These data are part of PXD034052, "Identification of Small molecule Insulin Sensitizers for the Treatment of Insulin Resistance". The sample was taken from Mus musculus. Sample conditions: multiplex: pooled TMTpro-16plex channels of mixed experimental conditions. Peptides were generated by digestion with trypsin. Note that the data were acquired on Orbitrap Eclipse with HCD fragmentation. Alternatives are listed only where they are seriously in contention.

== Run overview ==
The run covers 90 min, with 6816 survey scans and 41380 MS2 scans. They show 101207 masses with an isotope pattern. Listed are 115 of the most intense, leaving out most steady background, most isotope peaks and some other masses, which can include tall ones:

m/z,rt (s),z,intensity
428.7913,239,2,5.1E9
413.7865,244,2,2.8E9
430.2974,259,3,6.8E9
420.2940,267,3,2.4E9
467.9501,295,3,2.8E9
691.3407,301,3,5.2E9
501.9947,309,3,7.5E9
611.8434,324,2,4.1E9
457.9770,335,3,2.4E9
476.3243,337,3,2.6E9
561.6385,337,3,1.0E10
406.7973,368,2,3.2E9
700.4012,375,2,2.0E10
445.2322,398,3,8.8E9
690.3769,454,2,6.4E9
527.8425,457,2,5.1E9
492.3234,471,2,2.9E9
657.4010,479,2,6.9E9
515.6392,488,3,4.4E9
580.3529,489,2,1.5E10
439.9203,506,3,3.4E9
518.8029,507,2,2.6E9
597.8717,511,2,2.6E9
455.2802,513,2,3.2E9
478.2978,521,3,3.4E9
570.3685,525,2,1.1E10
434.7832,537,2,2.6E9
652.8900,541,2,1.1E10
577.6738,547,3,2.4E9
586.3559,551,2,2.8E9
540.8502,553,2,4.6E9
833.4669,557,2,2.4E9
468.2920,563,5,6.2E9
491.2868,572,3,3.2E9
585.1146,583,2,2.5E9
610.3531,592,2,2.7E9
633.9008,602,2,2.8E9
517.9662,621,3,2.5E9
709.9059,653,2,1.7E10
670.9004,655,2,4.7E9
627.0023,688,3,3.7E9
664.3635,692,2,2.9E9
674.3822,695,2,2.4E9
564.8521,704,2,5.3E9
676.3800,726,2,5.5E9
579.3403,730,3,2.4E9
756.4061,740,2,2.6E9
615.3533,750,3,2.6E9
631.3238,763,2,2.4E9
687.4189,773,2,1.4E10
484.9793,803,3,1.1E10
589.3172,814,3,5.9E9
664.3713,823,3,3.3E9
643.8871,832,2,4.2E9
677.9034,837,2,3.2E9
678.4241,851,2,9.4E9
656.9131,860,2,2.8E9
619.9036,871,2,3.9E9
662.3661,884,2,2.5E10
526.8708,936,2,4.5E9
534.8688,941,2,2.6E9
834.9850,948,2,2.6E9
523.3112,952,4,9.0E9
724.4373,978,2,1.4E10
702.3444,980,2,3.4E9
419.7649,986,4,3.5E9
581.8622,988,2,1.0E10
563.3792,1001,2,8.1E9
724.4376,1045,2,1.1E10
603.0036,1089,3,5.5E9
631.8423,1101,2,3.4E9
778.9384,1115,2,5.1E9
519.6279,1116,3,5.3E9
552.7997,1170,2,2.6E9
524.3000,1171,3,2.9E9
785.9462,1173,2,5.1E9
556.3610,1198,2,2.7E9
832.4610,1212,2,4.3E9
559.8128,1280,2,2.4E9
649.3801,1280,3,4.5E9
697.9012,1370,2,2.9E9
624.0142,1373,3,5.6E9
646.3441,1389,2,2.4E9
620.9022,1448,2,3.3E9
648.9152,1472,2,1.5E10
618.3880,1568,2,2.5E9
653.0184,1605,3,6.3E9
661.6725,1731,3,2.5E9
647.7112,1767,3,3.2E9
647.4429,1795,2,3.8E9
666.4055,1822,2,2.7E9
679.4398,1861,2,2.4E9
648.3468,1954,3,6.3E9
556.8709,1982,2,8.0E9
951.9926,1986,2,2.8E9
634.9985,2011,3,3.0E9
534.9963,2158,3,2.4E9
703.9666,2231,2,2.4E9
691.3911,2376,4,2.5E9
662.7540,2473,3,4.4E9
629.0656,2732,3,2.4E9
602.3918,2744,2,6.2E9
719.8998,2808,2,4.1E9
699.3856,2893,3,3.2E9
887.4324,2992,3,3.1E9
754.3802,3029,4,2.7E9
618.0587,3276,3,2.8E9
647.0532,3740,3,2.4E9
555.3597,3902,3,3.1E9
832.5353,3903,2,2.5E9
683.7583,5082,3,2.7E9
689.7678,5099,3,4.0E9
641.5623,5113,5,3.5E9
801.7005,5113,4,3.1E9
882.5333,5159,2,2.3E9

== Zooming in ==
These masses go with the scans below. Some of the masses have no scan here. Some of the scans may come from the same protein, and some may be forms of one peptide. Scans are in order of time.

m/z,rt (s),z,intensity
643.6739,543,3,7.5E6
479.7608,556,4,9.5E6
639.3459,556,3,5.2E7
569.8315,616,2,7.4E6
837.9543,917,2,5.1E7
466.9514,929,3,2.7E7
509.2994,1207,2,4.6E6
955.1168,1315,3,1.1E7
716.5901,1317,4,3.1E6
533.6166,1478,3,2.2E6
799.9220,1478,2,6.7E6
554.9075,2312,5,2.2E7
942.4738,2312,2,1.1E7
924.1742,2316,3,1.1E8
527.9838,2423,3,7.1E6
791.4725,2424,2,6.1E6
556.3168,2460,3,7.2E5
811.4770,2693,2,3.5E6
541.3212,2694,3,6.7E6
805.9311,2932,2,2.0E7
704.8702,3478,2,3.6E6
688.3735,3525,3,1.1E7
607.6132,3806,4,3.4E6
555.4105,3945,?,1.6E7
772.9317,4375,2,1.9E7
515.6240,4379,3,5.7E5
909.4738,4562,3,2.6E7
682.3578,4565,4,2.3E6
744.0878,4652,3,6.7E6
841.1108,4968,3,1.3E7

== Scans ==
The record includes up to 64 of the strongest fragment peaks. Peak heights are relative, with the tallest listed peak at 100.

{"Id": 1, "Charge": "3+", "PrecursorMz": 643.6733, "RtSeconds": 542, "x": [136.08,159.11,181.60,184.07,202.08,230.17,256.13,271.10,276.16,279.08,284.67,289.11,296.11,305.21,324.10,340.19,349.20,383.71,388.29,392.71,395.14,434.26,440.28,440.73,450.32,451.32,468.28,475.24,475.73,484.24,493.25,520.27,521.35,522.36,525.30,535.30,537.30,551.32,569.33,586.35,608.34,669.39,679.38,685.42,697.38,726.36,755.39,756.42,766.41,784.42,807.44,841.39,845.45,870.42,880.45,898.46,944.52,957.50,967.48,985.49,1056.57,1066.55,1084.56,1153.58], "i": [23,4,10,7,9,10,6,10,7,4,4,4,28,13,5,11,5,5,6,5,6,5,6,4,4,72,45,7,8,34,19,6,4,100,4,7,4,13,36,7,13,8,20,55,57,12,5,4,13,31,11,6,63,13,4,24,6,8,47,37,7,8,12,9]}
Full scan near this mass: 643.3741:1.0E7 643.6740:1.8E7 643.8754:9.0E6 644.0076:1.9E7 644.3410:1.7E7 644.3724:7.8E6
Ranking: {"[TMTpro]-YTQSNSVC[Carbamidomethyl]YAK[TMTpro]": "99%"}
Ions assigned: 522.36 (y2+), 451.32 (y1+), 845.45 (y4+), 697.38 (b3+), 685.42 (y3+), 967.48 (b6-H2O+), 468.28 (b1+), 985.49 (b6+), 569.33 (b2+), 784.42 (b4+), 296.11 (int. C[Carbamidomethyl]Y-CO), 898.46 (b5+), 136.08 (Imm-Y), 679.38 (b3-H2O+), 766.41 (b4-H2O+), 305.21 (whole tag), 551.32 (b2-H2O+), 1084.56 (b7+), 271.10 (int. SNS-H2O), 202.08 (int. SN), 957.50 (a6+), 1066.55 (b7-H2O+), 669.39 (a3+), 1056.57 (a7+), 184.07 (int. SN-H2O), 395.14 (int. C[Carbamidomethyl]YA), 944.52 (y5+), 440.28 (a1+), 324.10 (int. C[Carbamidomethyl]Y), 756.42 (a4+), 880.45 (b5-H2O+), 289.11 (int. SNS)

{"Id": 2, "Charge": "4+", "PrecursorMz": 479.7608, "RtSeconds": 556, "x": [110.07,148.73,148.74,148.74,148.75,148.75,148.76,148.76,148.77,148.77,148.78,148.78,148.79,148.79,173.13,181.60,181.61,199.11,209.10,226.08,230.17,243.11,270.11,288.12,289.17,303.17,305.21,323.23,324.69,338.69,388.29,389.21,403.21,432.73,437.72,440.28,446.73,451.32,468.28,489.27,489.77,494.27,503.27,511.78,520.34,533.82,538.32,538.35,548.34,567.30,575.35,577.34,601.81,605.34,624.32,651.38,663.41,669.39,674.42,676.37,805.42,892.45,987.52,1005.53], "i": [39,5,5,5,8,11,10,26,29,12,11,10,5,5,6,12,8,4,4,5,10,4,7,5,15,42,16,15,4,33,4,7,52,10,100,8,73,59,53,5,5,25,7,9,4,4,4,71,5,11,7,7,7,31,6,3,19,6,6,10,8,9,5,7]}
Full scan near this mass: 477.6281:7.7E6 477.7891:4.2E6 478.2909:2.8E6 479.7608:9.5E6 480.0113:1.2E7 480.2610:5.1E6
Ranking: {"[TMTpro]-YHAESLQNMSK[TMTpro]": "99%"}
Ions assigned: 437.72 (b5-H2O++), 446.73 (b5++), 538.35 (y2+), 451.32 (y1+), 468.28 (b1+), 403.21 (b4++), 303.17 (b2++), 110.07 (Imm-H), 338.69 (b3++), 605.34 (b2+), 494.27 (b6-H2O++), 305.21 (whole tag), 567.30 (b7++), 676.37 (b3+), 892.45 (b5+), 440.28 (a1+), 805.42 (b4+), 577.34 (a2+), 503.27 (b6++), 270.11 (int. AES-H2O), 1005.53 (b6+), 624.32 (b8++), 669.39 (y3+), 987.52 (b6-H2O+), 288.12 (int. AES), 520.34 (y2-H2O+), 243.11 (int. QN), 209.10 (int. HA), 651.38 (y3-H2O+)

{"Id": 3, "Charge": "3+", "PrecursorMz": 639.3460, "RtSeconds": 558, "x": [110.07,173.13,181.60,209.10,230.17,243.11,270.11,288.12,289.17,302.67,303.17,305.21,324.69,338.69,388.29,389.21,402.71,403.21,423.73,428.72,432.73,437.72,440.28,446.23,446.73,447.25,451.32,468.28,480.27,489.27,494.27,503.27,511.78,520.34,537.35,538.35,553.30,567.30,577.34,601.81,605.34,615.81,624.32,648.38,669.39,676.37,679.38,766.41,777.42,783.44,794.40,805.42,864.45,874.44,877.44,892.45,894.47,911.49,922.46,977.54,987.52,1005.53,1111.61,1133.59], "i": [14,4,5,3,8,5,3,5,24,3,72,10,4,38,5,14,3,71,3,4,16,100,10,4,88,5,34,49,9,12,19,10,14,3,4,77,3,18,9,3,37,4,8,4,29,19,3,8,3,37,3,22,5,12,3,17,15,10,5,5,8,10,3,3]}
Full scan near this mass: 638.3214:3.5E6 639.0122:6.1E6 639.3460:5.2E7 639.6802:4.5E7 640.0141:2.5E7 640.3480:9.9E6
The same neutral mass as scan 2, in a different charge state and at about the same time. The peaks in common include that scan's b5++, b6+, b6++, b7++, b8++, y1+, y2+ and y3+.
Ranking: {"[TMTpro]-YHAESLQNMSK[TMTpro]": "99%"}
Ions assigned: 437.72 (b5-H2O++), 446.73 (b5++), 538.35 (y2+), 303.17 (b2++), 403.21 (b4++), 468.28 (b1+), 338.69 (b3++), 783.44 (y4+), 605.34 (b2+), 451.32 (y1+), 669.39 (y3+), 805.42 (b4+), 494.27 (b6-H2O++), 676.37 (b3+), 567.30 (b7++), 892.45 (b5+), 894.47 (y5-NH3+), 110.07 (Imm-H), 874.44 (b5-H2O+), 911.49 (y5+), 305.21 (whole tag), 503.27 (b6++), 440.28 (a1+), 1005.53 (b6+), 577.34 (a2+), 624.32 (b8++), 766.41 (y4-NH3+), 987.52 (b6-H2O+), 977.54 (a6+), 243.11 (int. QN), 447.25 (y5-H2O++), 864.45 (a5+), 288.12 (int. AES), 615.81 (b8-NH3++), 648.38 (a3+), 270.11 (int. AES-H2O), 209.10 (int. HA), 1133.59 (b7+), 777.42 (a4+), 1111.61 (y7+), 520.34 (y2-H2O+)

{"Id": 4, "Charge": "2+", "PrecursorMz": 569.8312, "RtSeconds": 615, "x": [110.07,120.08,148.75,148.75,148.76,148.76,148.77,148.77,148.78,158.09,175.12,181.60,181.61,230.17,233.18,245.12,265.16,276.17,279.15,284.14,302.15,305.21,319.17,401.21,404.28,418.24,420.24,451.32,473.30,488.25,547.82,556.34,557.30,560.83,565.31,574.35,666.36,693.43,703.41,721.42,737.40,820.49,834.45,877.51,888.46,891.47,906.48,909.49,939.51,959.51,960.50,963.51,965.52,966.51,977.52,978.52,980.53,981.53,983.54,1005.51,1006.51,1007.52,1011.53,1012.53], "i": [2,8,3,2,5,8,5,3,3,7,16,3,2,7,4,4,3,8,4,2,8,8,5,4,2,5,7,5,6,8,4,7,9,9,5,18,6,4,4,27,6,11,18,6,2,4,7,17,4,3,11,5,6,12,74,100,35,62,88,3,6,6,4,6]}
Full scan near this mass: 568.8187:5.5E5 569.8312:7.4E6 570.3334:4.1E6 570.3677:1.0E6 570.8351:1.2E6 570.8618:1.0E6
Ranking: {"[TMTpro]-PATFVGSR": "99%"}
Ions assigned: 721.42 (b4+), 574.35 (b3+), 175.12 (y1+), 820.49 (b5+), 560.83 (precursor-H2O++), 305.21 (whole tag), 120.08 (Imm-F), 302.15 (y3-NH3+), 158.09 (y1-NH3+), 556.34 (b3-H2O+), 877.51 (b6+), 666.36 (y6+), 473.30 (b2+), 737.40 (y7+), 319.17 (y3+), 565.31 (y5+), 418.24 (y4+), 703.41 (b4-H2O+), 245.12 (y2-NH3+), 693.43 (a4+), 401.21 (y4-NH3+)

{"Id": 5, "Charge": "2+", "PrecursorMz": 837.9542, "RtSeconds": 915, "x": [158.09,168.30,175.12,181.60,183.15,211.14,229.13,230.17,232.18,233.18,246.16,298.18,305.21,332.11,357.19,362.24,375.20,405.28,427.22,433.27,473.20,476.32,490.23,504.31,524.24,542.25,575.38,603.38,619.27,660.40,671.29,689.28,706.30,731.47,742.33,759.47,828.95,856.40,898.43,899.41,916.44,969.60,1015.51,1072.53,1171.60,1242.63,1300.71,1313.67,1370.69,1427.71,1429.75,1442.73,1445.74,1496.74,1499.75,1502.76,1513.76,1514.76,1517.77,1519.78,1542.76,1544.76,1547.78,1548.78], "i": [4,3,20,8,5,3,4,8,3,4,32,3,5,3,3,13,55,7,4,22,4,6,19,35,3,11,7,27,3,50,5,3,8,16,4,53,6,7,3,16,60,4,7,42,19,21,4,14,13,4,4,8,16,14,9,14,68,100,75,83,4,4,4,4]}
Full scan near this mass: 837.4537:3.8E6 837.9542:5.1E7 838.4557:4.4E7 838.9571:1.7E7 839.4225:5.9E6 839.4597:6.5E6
Ranking: {"[TMTpro]-GAAVGVPLSEDEAR": "99%"}
Ions assigned: 916.44 (y8+), 375.20 (y3+), 759.47 (b6+), 660.40 (b5+), 1072.53 (y10+), 504.31 (b3+), 246.16 (y2+), 603.38 (b4+), 433.27 (b2+), 1242.63 (y12+), 175.12 (y1+), 490.23 (y4+), 1171.60 (y11+), 899.41 (y8-NH3+), 731.47 (a6+), 1313.67 (y13+), 362.24 (b1+), 542.25 (int. PLSED), 706.30 (y6+), 405.28 (a2+), 1015.51 (y9+), 575.38 (a4+), 828.95 (precursor-H2O++), 476.32 (a3+), 671.29 (int. PLSEDE), 305.21 (whole tag), 183.15 (int. PL-CO), 1300.71 (b11+), 1429.75 (b12+), 229.13 (y2-NH3+), 427.22 (int. PLSE), 969.60 (b8+), 158.09 (y1-NH3+), 473.20 (y4-NH3+), 298.18 (int. PLS), 211.14 (int. PL), 619.27 (y5+), 898.43 (y8-H2O+), 357.19 (y3-H2O+), 689.28 (y6-NH3+), 332.11 (int. SED)

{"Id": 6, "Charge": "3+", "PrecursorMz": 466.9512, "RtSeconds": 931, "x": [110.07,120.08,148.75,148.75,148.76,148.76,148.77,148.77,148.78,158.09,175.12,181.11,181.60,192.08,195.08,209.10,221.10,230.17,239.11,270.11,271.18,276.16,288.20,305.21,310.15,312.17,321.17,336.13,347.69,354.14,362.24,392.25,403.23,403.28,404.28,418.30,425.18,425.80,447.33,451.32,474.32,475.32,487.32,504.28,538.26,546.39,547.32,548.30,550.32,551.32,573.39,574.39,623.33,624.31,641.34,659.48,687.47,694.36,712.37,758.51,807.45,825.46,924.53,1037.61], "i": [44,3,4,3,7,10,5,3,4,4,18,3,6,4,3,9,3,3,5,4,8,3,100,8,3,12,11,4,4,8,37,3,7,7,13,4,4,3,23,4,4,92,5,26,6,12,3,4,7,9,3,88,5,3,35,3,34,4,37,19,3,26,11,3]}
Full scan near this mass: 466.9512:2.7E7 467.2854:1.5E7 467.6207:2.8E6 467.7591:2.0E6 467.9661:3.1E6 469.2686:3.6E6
Ranking: {"[TMTpro]-GIVLAHTDLR": "99%"}
Ions assigned: 288.20 (y2+), 475.32 (b2+), 574.39 (b3+), 110.07 (Imm-H), 362.24 (b1+), 712.37 (y6+), 641.34 (y5+), 687.47 (b4+), 504.28 (y4+), 825.46 (y7+), 447.33 (a2+), 758.51 (b5+), 175.12 (y1+), 546.39 (a3+), 312.17 (y5-H2O++), 924.53 (y8+), 321.17 (y5++), 209.10 (int. AH), 354.14 (int. HTD), 271.18 (y2-NH3+), 305.21 (whole tag), 403.23 (y3+), 239.11 (int. HT), 623.33 (y5-H2O+), 425.18 (int. AHTD), 347.69 (y6-H2O++), 694.36 (y6-H2O+), 158.09 (y1-NH3+), 336.13 (int. HTD-H2O), 659.48 (a4+), 181.11 (int. AH-CO), 807.45 (y7-H2O+), 624.31 (y5-NH3+), 221.10 (int. HT-H2O), 310.15 (int. AHT), 547.32 (b8-H2O++), 1037.61 (y9+)

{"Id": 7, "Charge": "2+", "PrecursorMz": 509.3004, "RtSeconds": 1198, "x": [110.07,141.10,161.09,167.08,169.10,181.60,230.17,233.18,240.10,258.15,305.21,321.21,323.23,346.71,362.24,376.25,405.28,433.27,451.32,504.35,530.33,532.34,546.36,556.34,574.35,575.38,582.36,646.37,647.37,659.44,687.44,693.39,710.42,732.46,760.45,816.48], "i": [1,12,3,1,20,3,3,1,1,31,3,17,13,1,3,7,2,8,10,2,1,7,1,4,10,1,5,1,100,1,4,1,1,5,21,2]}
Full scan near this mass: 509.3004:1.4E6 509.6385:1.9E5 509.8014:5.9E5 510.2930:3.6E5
Ranking: {"[TMTpro]-GAVDIPAA": "99%"}
Ions assigned: 647.37 (b4+), 258.15 (y3+), 760.45 (b5+), 169.10 (int. PA), 141.10 (int. PA-CO), 433.27 (b2+), 532.34 (b3+), 732.46 (a5+), 362.24 (b1+), 161.09 (y2+), 305.21 (whole tag), 405.28 (a2+), 504.35 (a3+)

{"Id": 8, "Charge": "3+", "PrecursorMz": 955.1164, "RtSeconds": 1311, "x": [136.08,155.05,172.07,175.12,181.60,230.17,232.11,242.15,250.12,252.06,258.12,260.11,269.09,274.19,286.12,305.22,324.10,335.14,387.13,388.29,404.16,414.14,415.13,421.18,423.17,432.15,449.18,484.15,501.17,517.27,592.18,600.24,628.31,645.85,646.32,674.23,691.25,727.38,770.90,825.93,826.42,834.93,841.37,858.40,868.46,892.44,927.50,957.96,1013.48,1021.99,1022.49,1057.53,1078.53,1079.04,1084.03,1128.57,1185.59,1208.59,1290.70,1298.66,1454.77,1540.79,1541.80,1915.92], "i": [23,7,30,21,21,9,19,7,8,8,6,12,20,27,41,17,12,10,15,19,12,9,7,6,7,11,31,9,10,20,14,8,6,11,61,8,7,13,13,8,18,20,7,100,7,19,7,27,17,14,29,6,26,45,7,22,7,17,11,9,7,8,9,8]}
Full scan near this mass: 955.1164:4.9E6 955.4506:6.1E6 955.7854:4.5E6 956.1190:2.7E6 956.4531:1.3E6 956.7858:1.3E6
Ranking: {"NGNYC[Carbamidomethyl]VLQMDQSYK[TMTpro]PDENEVR": "99%"}
Ions assigned: 858.40 (y7+), 646.32 (y5+), 1079.04 (y15++ M+1), 286.12 (b3+), 449.18 (b4+), 172.07 (b2+), 1022.49 (y14++ M+1), 274.19 (y2+), 957.96 (y13++), 1078.53 (y15++), 136.08 (Imm-Y), 175.12 (y1+), 517.27 (y4+), 834.93 (y11++), 269.09 (b3-NH3+), 892.44 (y12++), 232.11 (int. C[Carbamidomethyl]V-CO), 826.42 (y11-NH3++), 305.22 (whole tag), 1013.48 (y14-NH3++), 1021.99 (y14++), 592.18 (b5-NH3+), 727.38 (y9++), 770.90 (y10++), 324.10 (int. YC[Carbamidomethyl]), 260.11 (int. C[Carbamidomethyl]V), 432.15 (b4-NH3+), 645.85 (y8++), 1290.70 (y8+), 335.14 (int. GNY), 1541.80 (y10+ M+1), 1540.79 (y10+), 825.93 (y11-H2O++), 841.37 (y7-NH3+), 155.05 (b2-NH3+), 423.17 (int. YC[Carbamidomethyl]V), 691.25 (b6-NH3+), 242.15 (int. LQ), 421.18 (y7-NH3++), 258.12 (a3+), 628.31 (y5-H2O+)

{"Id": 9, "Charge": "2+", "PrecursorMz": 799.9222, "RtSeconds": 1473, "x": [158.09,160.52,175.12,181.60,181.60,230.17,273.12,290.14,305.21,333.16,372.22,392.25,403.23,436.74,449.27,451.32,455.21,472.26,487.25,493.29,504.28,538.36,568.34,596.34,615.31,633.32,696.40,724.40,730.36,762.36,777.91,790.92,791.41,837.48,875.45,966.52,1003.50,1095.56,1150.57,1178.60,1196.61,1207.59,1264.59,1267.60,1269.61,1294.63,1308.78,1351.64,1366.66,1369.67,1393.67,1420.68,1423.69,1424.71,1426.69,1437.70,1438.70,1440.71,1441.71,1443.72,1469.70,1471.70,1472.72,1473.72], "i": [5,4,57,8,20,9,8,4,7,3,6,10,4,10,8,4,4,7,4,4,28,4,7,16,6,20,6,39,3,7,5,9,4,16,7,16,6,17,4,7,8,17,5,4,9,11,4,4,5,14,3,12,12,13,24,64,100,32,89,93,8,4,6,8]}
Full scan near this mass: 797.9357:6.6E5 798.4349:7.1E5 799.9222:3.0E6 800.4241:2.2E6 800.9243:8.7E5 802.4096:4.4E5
Ranking: {"[TMTpro]-SGFQIEETIDR": "99%"}
Ions assigned: 175.12 (y1+), 724.40 (b4+), 504.28 (y4+), 633.32 (y5+), 1207.59 (y10+), 1095.56 (b7+), 966.52 (b6+), 596.34 (b3+), 837.48 (b5+), 392.25 (b1+), 790.92 (precursor-H2O++), 1196.61 (b8+), 273.12 (y2-NH3+), 449.27 (b2+), 762.36 (y6+), 305.21 (whole tag), 1178.60 (b8-H2O+), 875.45 (y7+), 568.34 (a3+), 696.40 (a4+), 1003.50 (y8+), 615.31 (y5-H2O+), 158.09 (y1-NH3+), 1150.57 (y9+), 791.41 (precursor-NH3++), 487.25 (y4-NH3+), 403.23 (y3+), 290.14 (y2+), 333.16 (int. GFQ)

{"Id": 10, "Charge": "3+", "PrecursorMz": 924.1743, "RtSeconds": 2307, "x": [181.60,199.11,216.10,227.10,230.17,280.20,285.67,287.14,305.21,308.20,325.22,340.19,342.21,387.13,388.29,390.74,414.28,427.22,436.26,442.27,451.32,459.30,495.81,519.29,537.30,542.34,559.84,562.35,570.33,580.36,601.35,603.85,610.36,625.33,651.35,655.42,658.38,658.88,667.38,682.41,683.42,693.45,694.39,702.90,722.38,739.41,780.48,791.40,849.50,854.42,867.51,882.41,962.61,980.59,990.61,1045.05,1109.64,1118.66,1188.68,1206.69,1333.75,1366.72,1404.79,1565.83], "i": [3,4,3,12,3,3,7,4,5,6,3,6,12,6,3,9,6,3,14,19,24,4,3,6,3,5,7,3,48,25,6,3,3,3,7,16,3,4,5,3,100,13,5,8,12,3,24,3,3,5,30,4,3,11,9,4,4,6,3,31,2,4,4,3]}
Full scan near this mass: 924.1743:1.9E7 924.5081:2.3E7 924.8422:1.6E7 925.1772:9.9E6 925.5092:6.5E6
Ranking: {"[TMTpro]-HQLPPLQTNAC[Carbamidomethyl]PELSSLEK[TMTpro]": "99%"}
Ions assigned: 683.42 (b3+), 570.33 (b2+), 1206.69 (y8+), 867.51 (y5+), 580.36 (y2+), 451.32 (y1+), 780.48 (b4+), 442.27 (b1+), 655.42 (a3+), 436.26 (int. QLPP), 693.45 (y3+), 227.10 (int. PE), 342.21 (b3++), 980.59 (y6+), 390.74 (b4++), 990.61 (b6+), 702.90 (b10++), 651.35 (int. PPLQTN), 559.84 (b7++), 285.67 (b2++), 308.20 (int. LPP), 340.19 (int. PEL), 387.13 (int. C[Carbamidomethyl]PE), 1118.66 (b7+), 414.28 (a1+), 601.35 (b8-H2O++), 542.34 (a2+), 694.39 (b10-NH3++), 667.38 (b9++), 305.21 (whole tag), 1366.72 (y9+), 199.11 (int. PE-CO), 287.14 (int. TNA), 1109.64 (y7+), 1404.79 (b10+), 658.88 (b9-H2O++ M+1), 495.81 (b6++), 562.35 (y2-H2O+), 962.61 (a6+), 537.30 (int. PPLQT), 658.38 (b9-H2O++), 216.10 (int. TN), 849.50 (y5-H2O+), 1188.68 (y8-H2O+), 603.85 (y8++), 427.22 (int. PELS), 610.36 (b8++), 625.33 (int. PLQTNA), 1333.75 (b9+)

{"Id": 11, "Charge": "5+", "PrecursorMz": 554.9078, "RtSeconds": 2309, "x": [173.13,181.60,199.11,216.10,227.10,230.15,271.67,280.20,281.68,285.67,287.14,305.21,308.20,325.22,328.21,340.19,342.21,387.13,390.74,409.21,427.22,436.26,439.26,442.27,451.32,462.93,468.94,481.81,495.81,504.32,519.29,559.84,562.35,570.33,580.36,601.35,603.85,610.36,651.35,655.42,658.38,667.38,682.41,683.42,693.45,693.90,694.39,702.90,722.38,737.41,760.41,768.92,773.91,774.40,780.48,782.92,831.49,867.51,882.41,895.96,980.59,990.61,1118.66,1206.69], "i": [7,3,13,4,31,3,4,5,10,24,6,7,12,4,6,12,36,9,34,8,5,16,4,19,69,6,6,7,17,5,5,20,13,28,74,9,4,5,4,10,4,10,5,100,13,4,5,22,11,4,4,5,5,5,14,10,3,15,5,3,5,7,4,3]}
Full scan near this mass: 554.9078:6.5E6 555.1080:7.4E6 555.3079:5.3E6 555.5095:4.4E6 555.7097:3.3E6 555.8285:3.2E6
Same neutral mass as scan 10, at another charge and at about the same time. Recurring here: that scan's b10++, y1+, y2+, y3+, y5+, y6+, y8+ and y8++.
Ranking: {"[TMTpro]-HQLPPLQTNAC[Carbamidomethyl]PELSSLEK[TMTpro]": "99%"}
Ions assigned: 683.42 (b3+), 580.36 (y2+), 451.32 (y1+), 342.21 (b3++), 390.74 (b4++), 227.10 (int. PE), 570.33 (b2+), 285.67 (b2++), 702.90 (b10++), 559.84 (b7++), 442.27 (b1+), 495.81 (b6++), 436.26 (int. QLPP), 867.51 (y5+), 780.48 (b4+), 199.11 (int. PE-CO), 562.35 (y2-H2O+), 693.45 (y3+), 308.20 (int. LPP), 340.19 (int. PEL), 667.38 (b9++), 655.42 (a3+), 281.68 (y2-H2O++), 782.92 (b11++), 387.13 (int. C[Carbamidomethyl]PE), 601.35 (b8-H2O++), 990.61 (b6+), 305.21 (whole tag), 287.14 (int. TNA), 980.59 (y6+), 694.39 (b10-NH3++), 774.40 (b11-NH3++), 773.91 (b11-H2O++), 610.36 (b8++), 427.22 (int. PELS), 693.90 (b10-H2O++), 603.85 (y8++), 658.38 (b9-H2O++), 651.35 (int. PPLQTN), 216.10 (int. TN), 1118.66 (b7+), 439.26 (b5++), 1206.69 (y8+), 895.96 (b13++)

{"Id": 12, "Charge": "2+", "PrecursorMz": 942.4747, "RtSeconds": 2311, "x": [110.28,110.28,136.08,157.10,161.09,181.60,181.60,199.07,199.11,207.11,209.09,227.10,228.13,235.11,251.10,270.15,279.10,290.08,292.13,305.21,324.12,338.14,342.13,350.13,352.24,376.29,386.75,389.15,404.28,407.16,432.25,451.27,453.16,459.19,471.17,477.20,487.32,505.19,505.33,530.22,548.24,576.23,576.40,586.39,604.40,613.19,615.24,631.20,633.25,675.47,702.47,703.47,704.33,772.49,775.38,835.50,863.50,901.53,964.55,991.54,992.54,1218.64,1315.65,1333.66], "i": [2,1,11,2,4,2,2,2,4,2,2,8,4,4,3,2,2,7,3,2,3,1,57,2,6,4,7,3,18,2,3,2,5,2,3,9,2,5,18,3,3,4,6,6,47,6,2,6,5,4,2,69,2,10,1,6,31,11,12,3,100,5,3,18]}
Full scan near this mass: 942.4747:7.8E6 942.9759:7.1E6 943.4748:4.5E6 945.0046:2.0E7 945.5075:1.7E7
Ranking: {"[TMTpro]-VTVVC[Carbamidomethyl]EPEDYAGVAA": "99%"}
Ions assigned: 992.54 (b6+), 703.47 (b4+), 342.13 (int. PED), 604.40 (b3+), 863.50 (b5+), 505.33 (b2+), 404.28 (b1+), 1333.66 (b9+), 964.55 (a6+), 136.08 (Imm-Y), 227.10 (int. EP), 290.08 (int. C[Carbamidomethyl]E), 576.40 (a3+), 586.39 (b3-H2O+), 835.50 (a5+), 505.19 (int. PEDY), 633.25 (int. PEDYAG), 1218.64 (b8+), 161.09 (y2+), 228.13 (int. AGV), 376.29 (a1+), 199.11 (int. EP-CO), 576.23 (int. PEDYA), 675.47 (a4+), 235.11 (int. YA), 389.15 (int. VC[Carbamidomethyl]E), 251.10 (int. DY-CO), 1315.65 (b9-H2O+), 292.13 (int. YAG), 324.12 (int. PED-H2O), 471.17 (int. EPED), 407.16 (int. DYAG), 350.13 (int. DYA), 279.10 (int. DY), 305.21 (whole tag), 209.09 (int. EP-H2O), 157.10 (int. GV), 207.11 (int. YA-CO), 487.32 (b2-H2O+)

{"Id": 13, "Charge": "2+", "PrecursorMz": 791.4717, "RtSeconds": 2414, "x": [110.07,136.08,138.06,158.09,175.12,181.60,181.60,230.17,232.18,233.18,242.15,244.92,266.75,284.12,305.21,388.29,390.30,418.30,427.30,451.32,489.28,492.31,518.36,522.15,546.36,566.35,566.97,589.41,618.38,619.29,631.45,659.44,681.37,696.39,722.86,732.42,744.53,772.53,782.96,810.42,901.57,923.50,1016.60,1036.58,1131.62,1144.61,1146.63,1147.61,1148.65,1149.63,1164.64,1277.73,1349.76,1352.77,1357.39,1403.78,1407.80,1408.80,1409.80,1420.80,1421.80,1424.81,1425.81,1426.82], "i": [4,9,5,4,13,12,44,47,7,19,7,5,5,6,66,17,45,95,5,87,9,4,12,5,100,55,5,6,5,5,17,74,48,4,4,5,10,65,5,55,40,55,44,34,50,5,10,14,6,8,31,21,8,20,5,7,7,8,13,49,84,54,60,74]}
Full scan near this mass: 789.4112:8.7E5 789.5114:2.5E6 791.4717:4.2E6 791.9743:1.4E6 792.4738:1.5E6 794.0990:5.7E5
Ranking: {"[TMTpro]-LQLLEDDK[TMTpro]": "99%"}
Ions assigned: 546.36 (b2+), 418.30 (b1+), 451.32 (y1+), 659.44 (b3+), 305.21 (whole tag), 772.53 (b4+), 810.42 (y4+), 566.35 (y2+), 923.50 (y5+), 1131.62 (b7+), 681.37 (y3+), 390.30 (a1+), 1016.60 (b6+), 901.57 (b5+), 1036.58 (y6+), 1164.64 (y7+), 631.45 (a3+), 1147.61 (y7-NH3+), 518.36 (a2+), 1146.63 (y7-H2O+), 744.53 (a4+), 242.15 (int. QL), 782.96 (precursor-NH3++)

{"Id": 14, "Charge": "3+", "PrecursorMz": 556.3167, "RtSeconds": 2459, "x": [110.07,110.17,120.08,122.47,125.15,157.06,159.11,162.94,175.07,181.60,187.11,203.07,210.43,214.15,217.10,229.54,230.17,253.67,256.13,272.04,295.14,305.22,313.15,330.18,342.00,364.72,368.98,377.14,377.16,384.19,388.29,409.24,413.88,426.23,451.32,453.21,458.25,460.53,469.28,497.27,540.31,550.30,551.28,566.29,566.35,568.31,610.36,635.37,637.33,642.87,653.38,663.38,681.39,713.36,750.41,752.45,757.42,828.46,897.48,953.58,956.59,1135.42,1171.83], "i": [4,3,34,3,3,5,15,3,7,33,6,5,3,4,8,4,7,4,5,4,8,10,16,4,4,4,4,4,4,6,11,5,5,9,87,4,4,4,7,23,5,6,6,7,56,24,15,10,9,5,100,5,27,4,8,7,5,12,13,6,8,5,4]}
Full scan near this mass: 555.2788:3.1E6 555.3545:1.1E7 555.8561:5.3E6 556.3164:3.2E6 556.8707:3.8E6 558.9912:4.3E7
Ranking: {"APSQLALFSVSDK[TMTpro]": "99%"}
Ions assigned: 653.38 (y3+), 451.32 (y1+), 566.35 (y2+), 120.08 (Imm-F), 681.39 (b7+), 568.31 (b6+), 497.27 (b5+), 313.15 (int. PSQ), 159.11 (int. SV-CO), 610.36 (int. PSQLAL), 897.48 (b9-H2O+), 828.46 (b8+), 635.37 (y3-H2O+), 305.22 (whole tag), 426.23 (int. PSQL), 295.14 (int. PSQ-H2O), 752.45 (y4+), 175.07 (int. SD-CO), 469.28 (a5+), 550.30 (b6-H2O+), 551.28 (b6-NH3+), 187.11 (int. SV), 384.19 (b4+), 540.31 (a6+), 203.07 (int. SD), 256.13 (b3+), 663.38 (b7-H2O+)

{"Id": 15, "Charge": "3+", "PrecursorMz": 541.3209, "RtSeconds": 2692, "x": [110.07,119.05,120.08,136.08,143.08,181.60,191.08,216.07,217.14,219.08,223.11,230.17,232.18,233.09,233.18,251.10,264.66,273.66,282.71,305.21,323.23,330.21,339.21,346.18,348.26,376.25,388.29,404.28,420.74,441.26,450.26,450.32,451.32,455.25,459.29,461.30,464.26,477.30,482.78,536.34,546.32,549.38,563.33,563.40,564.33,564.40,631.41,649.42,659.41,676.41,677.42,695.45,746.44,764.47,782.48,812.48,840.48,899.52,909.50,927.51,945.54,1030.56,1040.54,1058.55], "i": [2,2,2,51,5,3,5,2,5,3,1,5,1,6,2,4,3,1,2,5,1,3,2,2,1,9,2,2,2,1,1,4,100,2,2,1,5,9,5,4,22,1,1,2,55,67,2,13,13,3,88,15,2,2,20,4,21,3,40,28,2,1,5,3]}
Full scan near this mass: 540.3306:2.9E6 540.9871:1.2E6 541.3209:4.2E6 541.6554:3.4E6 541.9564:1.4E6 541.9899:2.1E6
Ranking: {"[TMTpro]-ATSLYSMIK[TMTpro]": "99%"}
Ions assigned: 451.32 (y1+), 677.42 (b4+), 564.40 (y2+), 564.33 (b3+), 136.08 (Imm-Y), 909.50 (b6-H2O+), 927.51 (b6+), 546.32 (b3-H2O+), 840.48 (b5+), 782.48 (y4+), 695.45 (y3+), 649.42 (a4+), 659.41 (b4-H2O+), 477.30 (b2+), 376.25 (b1+), 233.09 (int. YS-H2O), 191.08 (int. SM-CO), 305.21 (whole tag), 1040.54 (b7-H2O+), 812.48 (a5+), 536.34 (a3+), 251.10 (int. YS), 899.52 (a6+), 1058.55 (b7+), 219.08 (int. SM), 945.54 (y5+), 764.47 (y4-H2O+), 459.29 (b2-H2O+), 282.71 (y2++), 223.11 (int. YS-CO), 1030.56 (a7+), 348.26 (a1+)

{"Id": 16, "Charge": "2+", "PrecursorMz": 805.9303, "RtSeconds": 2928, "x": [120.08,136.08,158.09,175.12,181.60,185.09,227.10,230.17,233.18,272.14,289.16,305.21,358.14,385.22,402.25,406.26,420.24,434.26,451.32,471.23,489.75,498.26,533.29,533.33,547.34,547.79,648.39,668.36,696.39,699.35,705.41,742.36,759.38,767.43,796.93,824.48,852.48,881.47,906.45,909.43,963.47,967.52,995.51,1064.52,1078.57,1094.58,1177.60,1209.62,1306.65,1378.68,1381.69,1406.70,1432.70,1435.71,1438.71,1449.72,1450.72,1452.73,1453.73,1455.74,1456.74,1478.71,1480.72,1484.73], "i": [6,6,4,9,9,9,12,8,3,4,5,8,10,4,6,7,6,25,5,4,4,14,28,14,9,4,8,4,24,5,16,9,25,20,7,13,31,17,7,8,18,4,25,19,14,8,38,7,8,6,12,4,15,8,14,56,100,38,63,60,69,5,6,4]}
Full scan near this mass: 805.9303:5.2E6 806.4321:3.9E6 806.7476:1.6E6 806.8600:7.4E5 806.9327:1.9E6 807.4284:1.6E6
Ranking: {"[TMTpro]-ELTGFPEMLGGR": "99%"}
Ions assigned: 1177.60 (y11+), 852.48 (b5+), 533.29 (y5+), 434.26 (b1+), 759.38 (y7+), 1064.52 (y10+), 963.47 (y9+), 705.41 (b4+), 1078.57 (b7+), 824.48 (a5+), 358.14 (int. PEM), 547.34 (b2+), 742.36 (y7-NH3+), 175.12 (y1+), 648.39 (b3+), 305.21 (whole tag), 406.26 (a1+), 906.45 (y8+), 796.93 (precursor-H2O++), 1209.62 (b8+), 402.25 (y4+), 120.08 (Imm-F), 289.16 (y3+), 158.09 (y1-NH3+), 272.14 (y3-NH3+), 471.23 (int. PEML), 385.22 (y4-NH3+)

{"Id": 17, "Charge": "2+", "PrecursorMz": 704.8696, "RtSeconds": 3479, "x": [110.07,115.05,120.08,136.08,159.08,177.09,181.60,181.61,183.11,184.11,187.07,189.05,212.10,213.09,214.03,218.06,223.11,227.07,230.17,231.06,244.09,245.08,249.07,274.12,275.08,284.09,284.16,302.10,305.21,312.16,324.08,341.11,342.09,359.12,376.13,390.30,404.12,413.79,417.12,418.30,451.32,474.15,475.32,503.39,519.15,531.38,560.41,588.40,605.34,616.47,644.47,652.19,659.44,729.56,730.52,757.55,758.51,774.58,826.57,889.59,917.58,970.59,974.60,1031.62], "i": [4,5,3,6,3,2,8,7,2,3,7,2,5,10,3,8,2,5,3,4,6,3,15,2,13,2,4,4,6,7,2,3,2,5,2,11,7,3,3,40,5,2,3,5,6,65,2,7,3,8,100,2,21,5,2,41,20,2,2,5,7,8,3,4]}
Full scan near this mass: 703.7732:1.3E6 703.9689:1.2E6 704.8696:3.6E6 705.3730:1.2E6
Ranking: {"[TMTpro]-LLLLC[Carbamidomethyl]GGEDD": "99%"}
Ions assigned: 644.47 (b3+), 531.38 (b2+), 757.55 (b4+), 418.30 (b1+), 249.07 (y2+), 275.08 (int. C[Carbamidomethyl]GG), 390.30 (a1+), 616.47 (a3+), 218.06 (int. C[Carbamidomethyl]G), 187.07 (int. GE), 917.58 (b5+), 404.12 (int. C[Carbamidomethyl]GGE), 305.21 (whole tag), 244.09 (int. GGE), 359.12 (int. GGED), 729.56 (a4+), 503.39 (a2+), 115.05 (int. GG), 227.07 (int. ED-H2O), 889.59 (a5+), 1031.62 (b7+), 302.10 (int. GED), 231.06 (y2-H2O+), 245.08 (int. ED), 159.08 (int. GE-CO), 417.12 (y4-H2O+), 974.60 (b6+), 284.09 (int. GED-H2O), 652.19 (y6+), 474.15 (y5-H2O+), 274.12 (int. LC[Carbamidomethyl])

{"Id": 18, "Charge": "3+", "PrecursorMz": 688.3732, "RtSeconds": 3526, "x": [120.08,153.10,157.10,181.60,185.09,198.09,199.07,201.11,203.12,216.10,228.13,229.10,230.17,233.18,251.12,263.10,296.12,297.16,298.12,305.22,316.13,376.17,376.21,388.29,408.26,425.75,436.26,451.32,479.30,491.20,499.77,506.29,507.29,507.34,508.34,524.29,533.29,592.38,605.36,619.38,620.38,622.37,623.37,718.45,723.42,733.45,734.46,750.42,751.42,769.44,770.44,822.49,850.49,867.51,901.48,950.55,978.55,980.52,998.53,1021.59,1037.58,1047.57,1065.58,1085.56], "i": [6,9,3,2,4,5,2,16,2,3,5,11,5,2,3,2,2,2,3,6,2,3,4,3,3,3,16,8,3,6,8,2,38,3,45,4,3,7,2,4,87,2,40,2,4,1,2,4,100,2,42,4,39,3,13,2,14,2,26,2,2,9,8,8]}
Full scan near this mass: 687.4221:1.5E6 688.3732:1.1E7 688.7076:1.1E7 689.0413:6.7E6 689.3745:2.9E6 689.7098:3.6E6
Ranking: {"[TMTpro]-MAIMVQSPMFDGK[TMTpro]": "99%"}
Ions assigned: 751.42 (b4+), 620.38 (b3+), 508.34 (y2+), 770.44 (y4+), 623.37 (y3+), 850.49 (b5+), 507.29 (b2+), 998.53 (y6+), 201.11 (int. PM-CO), 436.26 (b1+), 978.55 (b6+), 901.48 (y5+), 229.10 (int. PM), 1047.57 (b7-H2O+), 451.32 (y1+), 1065.58 (b7+), 1085.56 (y7+), 499.77 (y6++), 592.38 (a3+), 491.20 (int. PMFD), 305.22 (whole tag), 120.08 (Imm-F), 198.09 (int. QS-H2O), 228.13 (int. VQ), 723.42 (a4+), 822.49 (a5+), 185.09 (int. SP), 157.10 (int. SP-CO), 216.10 (int. QS), 376.17 (int. PMF), 408.26 (a1+), 479.30 (a2+), 298.12 (int. SPM-H2O), 605.36 (y3-H2O+), 1037.58 (a7+), 950.55 (a6+), 316.13 (int. SPM), 980.52 (y6-H2O+), 263.10 (int. FD)

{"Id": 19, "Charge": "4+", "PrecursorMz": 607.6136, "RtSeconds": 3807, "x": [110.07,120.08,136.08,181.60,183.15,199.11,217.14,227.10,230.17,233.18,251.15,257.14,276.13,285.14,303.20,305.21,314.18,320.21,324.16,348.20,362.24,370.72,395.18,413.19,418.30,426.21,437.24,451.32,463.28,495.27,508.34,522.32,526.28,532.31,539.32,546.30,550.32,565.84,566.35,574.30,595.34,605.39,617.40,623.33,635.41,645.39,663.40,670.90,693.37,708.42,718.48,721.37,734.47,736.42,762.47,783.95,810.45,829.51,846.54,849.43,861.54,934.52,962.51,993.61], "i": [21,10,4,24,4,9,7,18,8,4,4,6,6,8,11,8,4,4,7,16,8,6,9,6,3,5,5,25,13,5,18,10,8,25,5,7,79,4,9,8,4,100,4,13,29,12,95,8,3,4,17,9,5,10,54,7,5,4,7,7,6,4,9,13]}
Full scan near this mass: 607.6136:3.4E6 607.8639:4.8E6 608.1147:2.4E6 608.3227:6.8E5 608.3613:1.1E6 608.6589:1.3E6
Ranking: {"[TMTpro]-GTSIVVPEPLHFQLPGK[TMTpro]": "99%"}
Ions assigned: 605.39 (y3+), 663.40 (b4+), 550.32 (b3+), 762.47 (b5+), 635.41 (a4+), 532.31 (b3-H2O+), 451.32 (y1+), 110.07 (Imm-H), 227.10 (int. PE), 508.34 (y2+), 718.48 (y4+), 348.20 (int. PLH), 623.33 (int. PLHFQ), 463.28 (b2+), 993.61 (y6+), 645.39 (b4-H2O+), 303.20 (y3++), 522.32 (a3+), 120.08 (Imm-F), 736.42 (int. PLHFQL), 721.37 (int. PEPLHF), 199.11 (int. PE-CO), 670.90 (y9++), 526.28 (int. LHFQ), 285.14 (int. HF), 305.21 (whole tag), 362.24 (b1+), 574.30 (int. PEPLH), 846.54 (y5+), 324.16 (int. PEP), 783.95 (y11++), 413.19 (int. HFQ), 861.54 (b6+), 257.14 (int. HF-CO), 276.13 (int. FQ), 437.24 (int. PEPL), 495.27 (int. PLHF), 734.47 (a5+), 565.84 (y7++), 251.15 (int. LH), 829.51 (y5-NH3+)

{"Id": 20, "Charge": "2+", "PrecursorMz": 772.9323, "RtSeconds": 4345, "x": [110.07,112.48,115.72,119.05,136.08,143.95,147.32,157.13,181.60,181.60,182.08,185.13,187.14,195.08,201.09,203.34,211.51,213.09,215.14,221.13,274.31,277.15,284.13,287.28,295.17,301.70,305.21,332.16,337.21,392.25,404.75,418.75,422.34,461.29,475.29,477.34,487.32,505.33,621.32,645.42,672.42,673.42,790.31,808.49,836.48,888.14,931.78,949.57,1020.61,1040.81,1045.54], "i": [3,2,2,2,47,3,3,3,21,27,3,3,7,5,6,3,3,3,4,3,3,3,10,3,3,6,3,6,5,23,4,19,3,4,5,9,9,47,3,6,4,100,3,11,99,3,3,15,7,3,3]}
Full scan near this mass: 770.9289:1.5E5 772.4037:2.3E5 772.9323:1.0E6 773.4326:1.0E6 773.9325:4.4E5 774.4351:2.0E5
Ranking: {"[TMTpro]-SIPAYLAETLY": "99%"}
Ions assigned: 673.42 (b4+), 836.48 (b5+), 505.33 (b2+), 136.08 (Imm-Y), 392.25 (b1+), 949.57 (b6+), 808.49 (a5+), 477.34 (a2+), 487.32 (b2-H2O+), 187.14 (int. TL-CO), 1020.61 (b7+), 332.16 (int. PAY), 201.09 (int. AE), 645.42 (a4+), 215.14 (int. TL), 157.13 (int. LA-CO), 295.17 (y2+), 277.15 (y2-H2O+), 305.21 (whole tag), 185.13 (int. LA), 182.08 (y1+)

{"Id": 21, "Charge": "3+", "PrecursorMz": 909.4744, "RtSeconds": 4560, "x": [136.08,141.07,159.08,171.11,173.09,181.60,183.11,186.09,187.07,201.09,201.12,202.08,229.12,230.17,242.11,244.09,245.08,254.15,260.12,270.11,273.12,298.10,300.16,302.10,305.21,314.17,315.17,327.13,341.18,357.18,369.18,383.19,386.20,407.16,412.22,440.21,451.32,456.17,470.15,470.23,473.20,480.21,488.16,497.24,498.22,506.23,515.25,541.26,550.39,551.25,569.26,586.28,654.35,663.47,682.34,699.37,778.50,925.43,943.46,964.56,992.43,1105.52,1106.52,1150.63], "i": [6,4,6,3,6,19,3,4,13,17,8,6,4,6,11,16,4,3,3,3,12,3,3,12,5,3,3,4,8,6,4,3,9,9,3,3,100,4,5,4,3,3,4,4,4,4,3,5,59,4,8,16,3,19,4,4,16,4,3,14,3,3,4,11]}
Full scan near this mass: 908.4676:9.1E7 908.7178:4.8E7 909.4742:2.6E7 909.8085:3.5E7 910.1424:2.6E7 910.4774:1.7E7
Ranking: {"AEISNAIDQYVTGTIGEGEDLVK[TMTpro]": "99%"}
Ions assigned: 451.32 (y1+), 550.39 (y2+), 663.47 (y3+), 201.09 (b2+), 586.28 (b6+), 244.09 (int. DQ), 778.50 (y4+), 964.56 (y6+), 187.07 (int. GE), 302.10 (int. GED), 273.12 (int. SNA), 1150.63 (y8+), 242.11 (int. TGT-H2O), 407.16 (int. DQY), 386.20 (int. ISNA), 201.12 (int. IS), 569.26 (b6-NH3+), 357.18 (int. IDQ), 159.08 (int. TG), 173.09 (a2+), 202.08 (int. SN), 136.08 (Imm-Y), 305.21 (whole tag), 141.07 (int. TG-H2O), 186.09 (int. NA), 699.37 (b7+), 506.23 (int. DQYV), 498.22 (b5-NH3+), 497.24 (b5-H2O+), 229.12 (int. ID), 682.34 (b7-NH3+), 245.08 (int. ED), 925.43 (b9-NH3+), 314.17 (b3+), 515.25 (b5+), 300.16 (int. AID), 183.11 (int. IS-H2O), 1105.52 (b10+), 383.19 (b4-H2O+), 171.11 (int. IG), 260.12 (int. TGT), 315.17 (int. ISN)

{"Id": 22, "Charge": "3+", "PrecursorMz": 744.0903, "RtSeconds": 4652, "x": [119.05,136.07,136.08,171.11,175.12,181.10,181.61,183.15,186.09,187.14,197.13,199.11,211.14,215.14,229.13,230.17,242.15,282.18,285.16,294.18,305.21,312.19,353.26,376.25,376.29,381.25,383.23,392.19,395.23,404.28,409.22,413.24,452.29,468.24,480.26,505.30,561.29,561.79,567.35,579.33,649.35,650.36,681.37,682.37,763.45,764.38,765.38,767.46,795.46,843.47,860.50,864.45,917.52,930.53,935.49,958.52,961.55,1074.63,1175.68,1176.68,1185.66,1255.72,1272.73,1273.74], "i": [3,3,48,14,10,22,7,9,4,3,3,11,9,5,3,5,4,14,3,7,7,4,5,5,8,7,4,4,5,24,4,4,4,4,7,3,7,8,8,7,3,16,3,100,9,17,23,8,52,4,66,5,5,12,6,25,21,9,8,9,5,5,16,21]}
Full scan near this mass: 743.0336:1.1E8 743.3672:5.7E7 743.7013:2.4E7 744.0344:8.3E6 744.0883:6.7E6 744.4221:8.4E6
Ranking: {"[TMTpro]-VYDLYPTLTPLAVAYAR": "99%"}
Ions assigned: 682.37 (b3+), 860.50 (y8+), 795.46 (b4+), 136.08 (Imm-Y), 958.52 (b5+), 404.28 (b1+), 181.10 (int. PT-H2O), 1273.74 (y12+ M+1), 961.55 (y9+), 650.36 (y6+), 1272.73 (y12+), 171.11 (int. AV), 282.18 (int. PLA), 930.53 (a5+), 199.11 (int. PT), 175.12 (y1+), 1074.63 (y10+), 211.14 (int. PL), 1176.68 (y11+ M+1), 763.45 (y7+), 183.15 (int. PL-CO), 376.29 (a1+), 767.46 (a4+), 567.35 (b2+), 1175.68 (y11+), 294.18 (int. PTL-H2O), 480.26 (y4+), 305.21 (whole tag), 579.33 (y5+), 381.25 (int. PLAV), 215.14 (int. TL), 392.19 (y3-NH3+), 413.24 (int. PTLT), 312.19 (int. PTL), 843.47 (y8-NH3+), 452.29 (int. PLAVA), 242.15 (int. AVA), 409.22 (y3+), 383.23 (int. TPLA), 187.14 (int. TL-CO), 229.13 (y2-NH3+), 197.13 (int. TL-H2O)

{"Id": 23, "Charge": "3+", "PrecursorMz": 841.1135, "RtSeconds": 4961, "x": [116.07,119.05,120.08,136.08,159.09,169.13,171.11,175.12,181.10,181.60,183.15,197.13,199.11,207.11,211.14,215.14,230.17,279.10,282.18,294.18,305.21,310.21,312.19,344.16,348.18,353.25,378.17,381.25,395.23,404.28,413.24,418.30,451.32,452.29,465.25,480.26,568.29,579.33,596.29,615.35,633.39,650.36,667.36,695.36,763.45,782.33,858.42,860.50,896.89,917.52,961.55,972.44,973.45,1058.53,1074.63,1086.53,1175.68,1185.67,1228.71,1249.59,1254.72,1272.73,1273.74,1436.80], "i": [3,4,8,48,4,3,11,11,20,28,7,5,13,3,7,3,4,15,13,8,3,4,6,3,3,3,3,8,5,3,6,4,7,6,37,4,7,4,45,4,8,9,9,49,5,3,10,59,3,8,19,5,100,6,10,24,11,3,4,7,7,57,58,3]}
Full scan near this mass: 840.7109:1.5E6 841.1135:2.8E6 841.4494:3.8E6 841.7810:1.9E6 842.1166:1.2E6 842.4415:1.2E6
Compared with scan 22, this peptide measures about 291.07 Da heavier. The peaks in common include scan 22's y5+, y6+, y7+, y8+, y9+, y10+, y11+ and y12+. Shifted by that mass: scan 22's b1+ to 695.36 (b3+ here), b2+ to 858.42 (b4+ here), b3+ to 973.45 (b5+ here), b4+ to 1086.53 (b6+ here), b5+ to 1249.59 (b7+ here).
Ranking: {"[TMTpro]-C[Carbamidomethyl]MVYDLYPTLTPLAVAYAR": "99%"}
Ions assigned: 973.45 (b5+), 860.50 (y8+), 1273.74 (y12+ M+1), 1272.73 (y12+), 695.36 (b3+), 136.08 (Imm-Y), 596.29 (b2+), 465.25 (b1+), 1086.53 (b6+), 181.10 (int. PT-H2O), 961.55 (y9+), 279.10 (int. YD), 282.18 (int. PLA), 199.11 (int. PT), 1175.68 (y11+), 171.11 (int. AV), 175.12 (y1+), 1074.63 (y10+), 858.42 (b4+), 650.36 (y6+), 667.36 (a3+), 381.25 (int. PLAV), 294.18 (int. PTL-H2O), 211.14 (int. PL), 1249.59 (b7+), 568.29 (a2+), 1254.72 (y12-H2O+), 183.15 (int. PL-CO), 413.24 (int. PTLT), 452.29 (int. PLAVA), 1058.53 (a6+), 312.19 (int. PTL), 763.45 (y7+), 197.13 (int. TL-H2O), 480.26 (y4+), 579.33 (y5+), 615.35 (int. PLAVAY), 215.14 (int. TL), 378.17 (int. VYD), 305.21 (whole tag)

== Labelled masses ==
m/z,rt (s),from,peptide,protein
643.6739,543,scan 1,[TMTpro]-YTQSNSVC[Carbamidomethyl]YAK[TMTpro],Atic
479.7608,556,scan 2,[TMTpro]-YHAESLQNMSK[TMTpro],Hexim1
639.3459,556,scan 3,[TMTpro]-YHAESLQNMSK[TMTpro],Hexim1
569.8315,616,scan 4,[TMTpro]-PATFVGSR,Ufsp2
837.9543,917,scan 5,[TMTpro]-GAAVGVPLSEDEAR,Atic
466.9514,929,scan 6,[TMTpro]-GIVLAHTDLR,Atic
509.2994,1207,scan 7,[TMTpro]-GAVDIPAA,Atic
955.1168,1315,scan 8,NGNYC[Carbamidomethyl]VLQMDQSYK[TMTpro]PDENEVR,Atic
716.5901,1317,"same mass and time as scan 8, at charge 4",NGNYC[Carbamidomethyl]VLQMDQSYK[TMTpro]PDENEVR,Atic
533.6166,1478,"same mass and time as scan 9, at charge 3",[TMTpro]-SGFQIEETIDR,Anxa5
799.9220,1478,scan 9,[TMTpro]-SGFQIEETIDR,Anxa5
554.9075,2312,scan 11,[TMTpro]-HQLPPLQTNAC[Carbamidomethyl]PELSSLEK[TMTpro],Hexim1
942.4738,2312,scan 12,[TMTpro]-VTVVC[Carbamidomethyl]EPEDYAGVAA,Atic
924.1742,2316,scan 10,[TMTpro]-HQLPPLQTNAC[Carbamidomethyl]PELSSLEK[TMTpro],Hexim1
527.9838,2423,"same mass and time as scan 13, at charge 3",[TMTpro]-LQLLEDDK[TMTpro],Parp1
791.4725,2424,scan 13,[TMTpro]-LQLLEDDK[TMTpro],Parp1
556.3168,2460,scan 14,APSQLALFSVSDK[TMTpro],Atic
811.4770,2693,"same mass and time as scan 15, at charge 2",[TMTpro]-ATSLYSMIK[TMTpro],Anxa5
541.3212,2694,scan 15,[TMTpro]-ATSLYSMIK[TMTpro],Anxa5
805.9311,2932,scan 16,[TMTpro]-ELTGFPEMLGGR,Atic
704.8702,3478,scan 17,[TMTpro]-LLLLC[Carbamidomethyl]GGEDD,Anxa5
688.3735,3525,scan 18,[TMTpro]-MAIMVQSPMFDGK[TMTpro],Parp1
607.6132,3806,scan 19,[TMTpro]-GTSIVVPEPLHFQLPGK[TMTpro],Ufsp2
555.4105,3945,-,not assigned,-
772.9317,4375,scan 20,[TMTpro]-SIPAYLAETLY,Anxa5
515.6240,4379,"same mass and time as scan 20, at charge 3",[TMTpro]-SIPAYLAETLY,Anxa5
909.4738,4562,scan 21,AEISNAIDQYVTGTIGEGEDLVK[TMTpro],Atic
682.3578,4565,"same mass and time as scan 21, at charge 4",AEISNAIDQYVTGTIGEGEDLVK[TMTpro],Atic
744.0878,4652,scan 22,[TMTpro]-VYDLYPTLTPLAVAYAR,Atic
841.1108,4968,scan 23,[TMTpro]-C[Carbamidomethyl]MVYDLYPTLTPLAVAYAR,Atic

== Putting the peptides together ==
- Scans 1, 5, 6, 7, 8, 12, 14, 16, 21, 22 and 23: 11 peptides of Bifunctional purine biosynthesis protein ATIC (Atic, Q9CWJ9). These scans cover residues 2-14, 53-64, 142-156, 255-262, 272-285, 287-305, 359-379, 427-437, 485-507 and 579-588 of its 592 residues.
- Scans 2, 3, 10 and 11: 2 peptides of Protein HEXIM1 (Hexim1, Q8R409). These scans cover residues 69-87 and 271-281 of its 356 residues.
- Scans 4 and 19: 2 peptides of Ufm1-specific protease 2 (Ufsp2, Q99K23). These scans cover residues 182-198 and 333-340 of its 461 residues.
- Scans 9, 15, 17 and 20: 4 peptides of Annexin A5 (Anxa5, P48036). These scans cover residues 215-225, 244-254, 291-299 and 310-319 of its 319 residues.
- Scans 13 and 18: 2 peptides of Poly [ADP-ribose] polymerase 1 (Parp1, P11103). These scans cover residues 35-47 and 571-578 of its 1013 residues.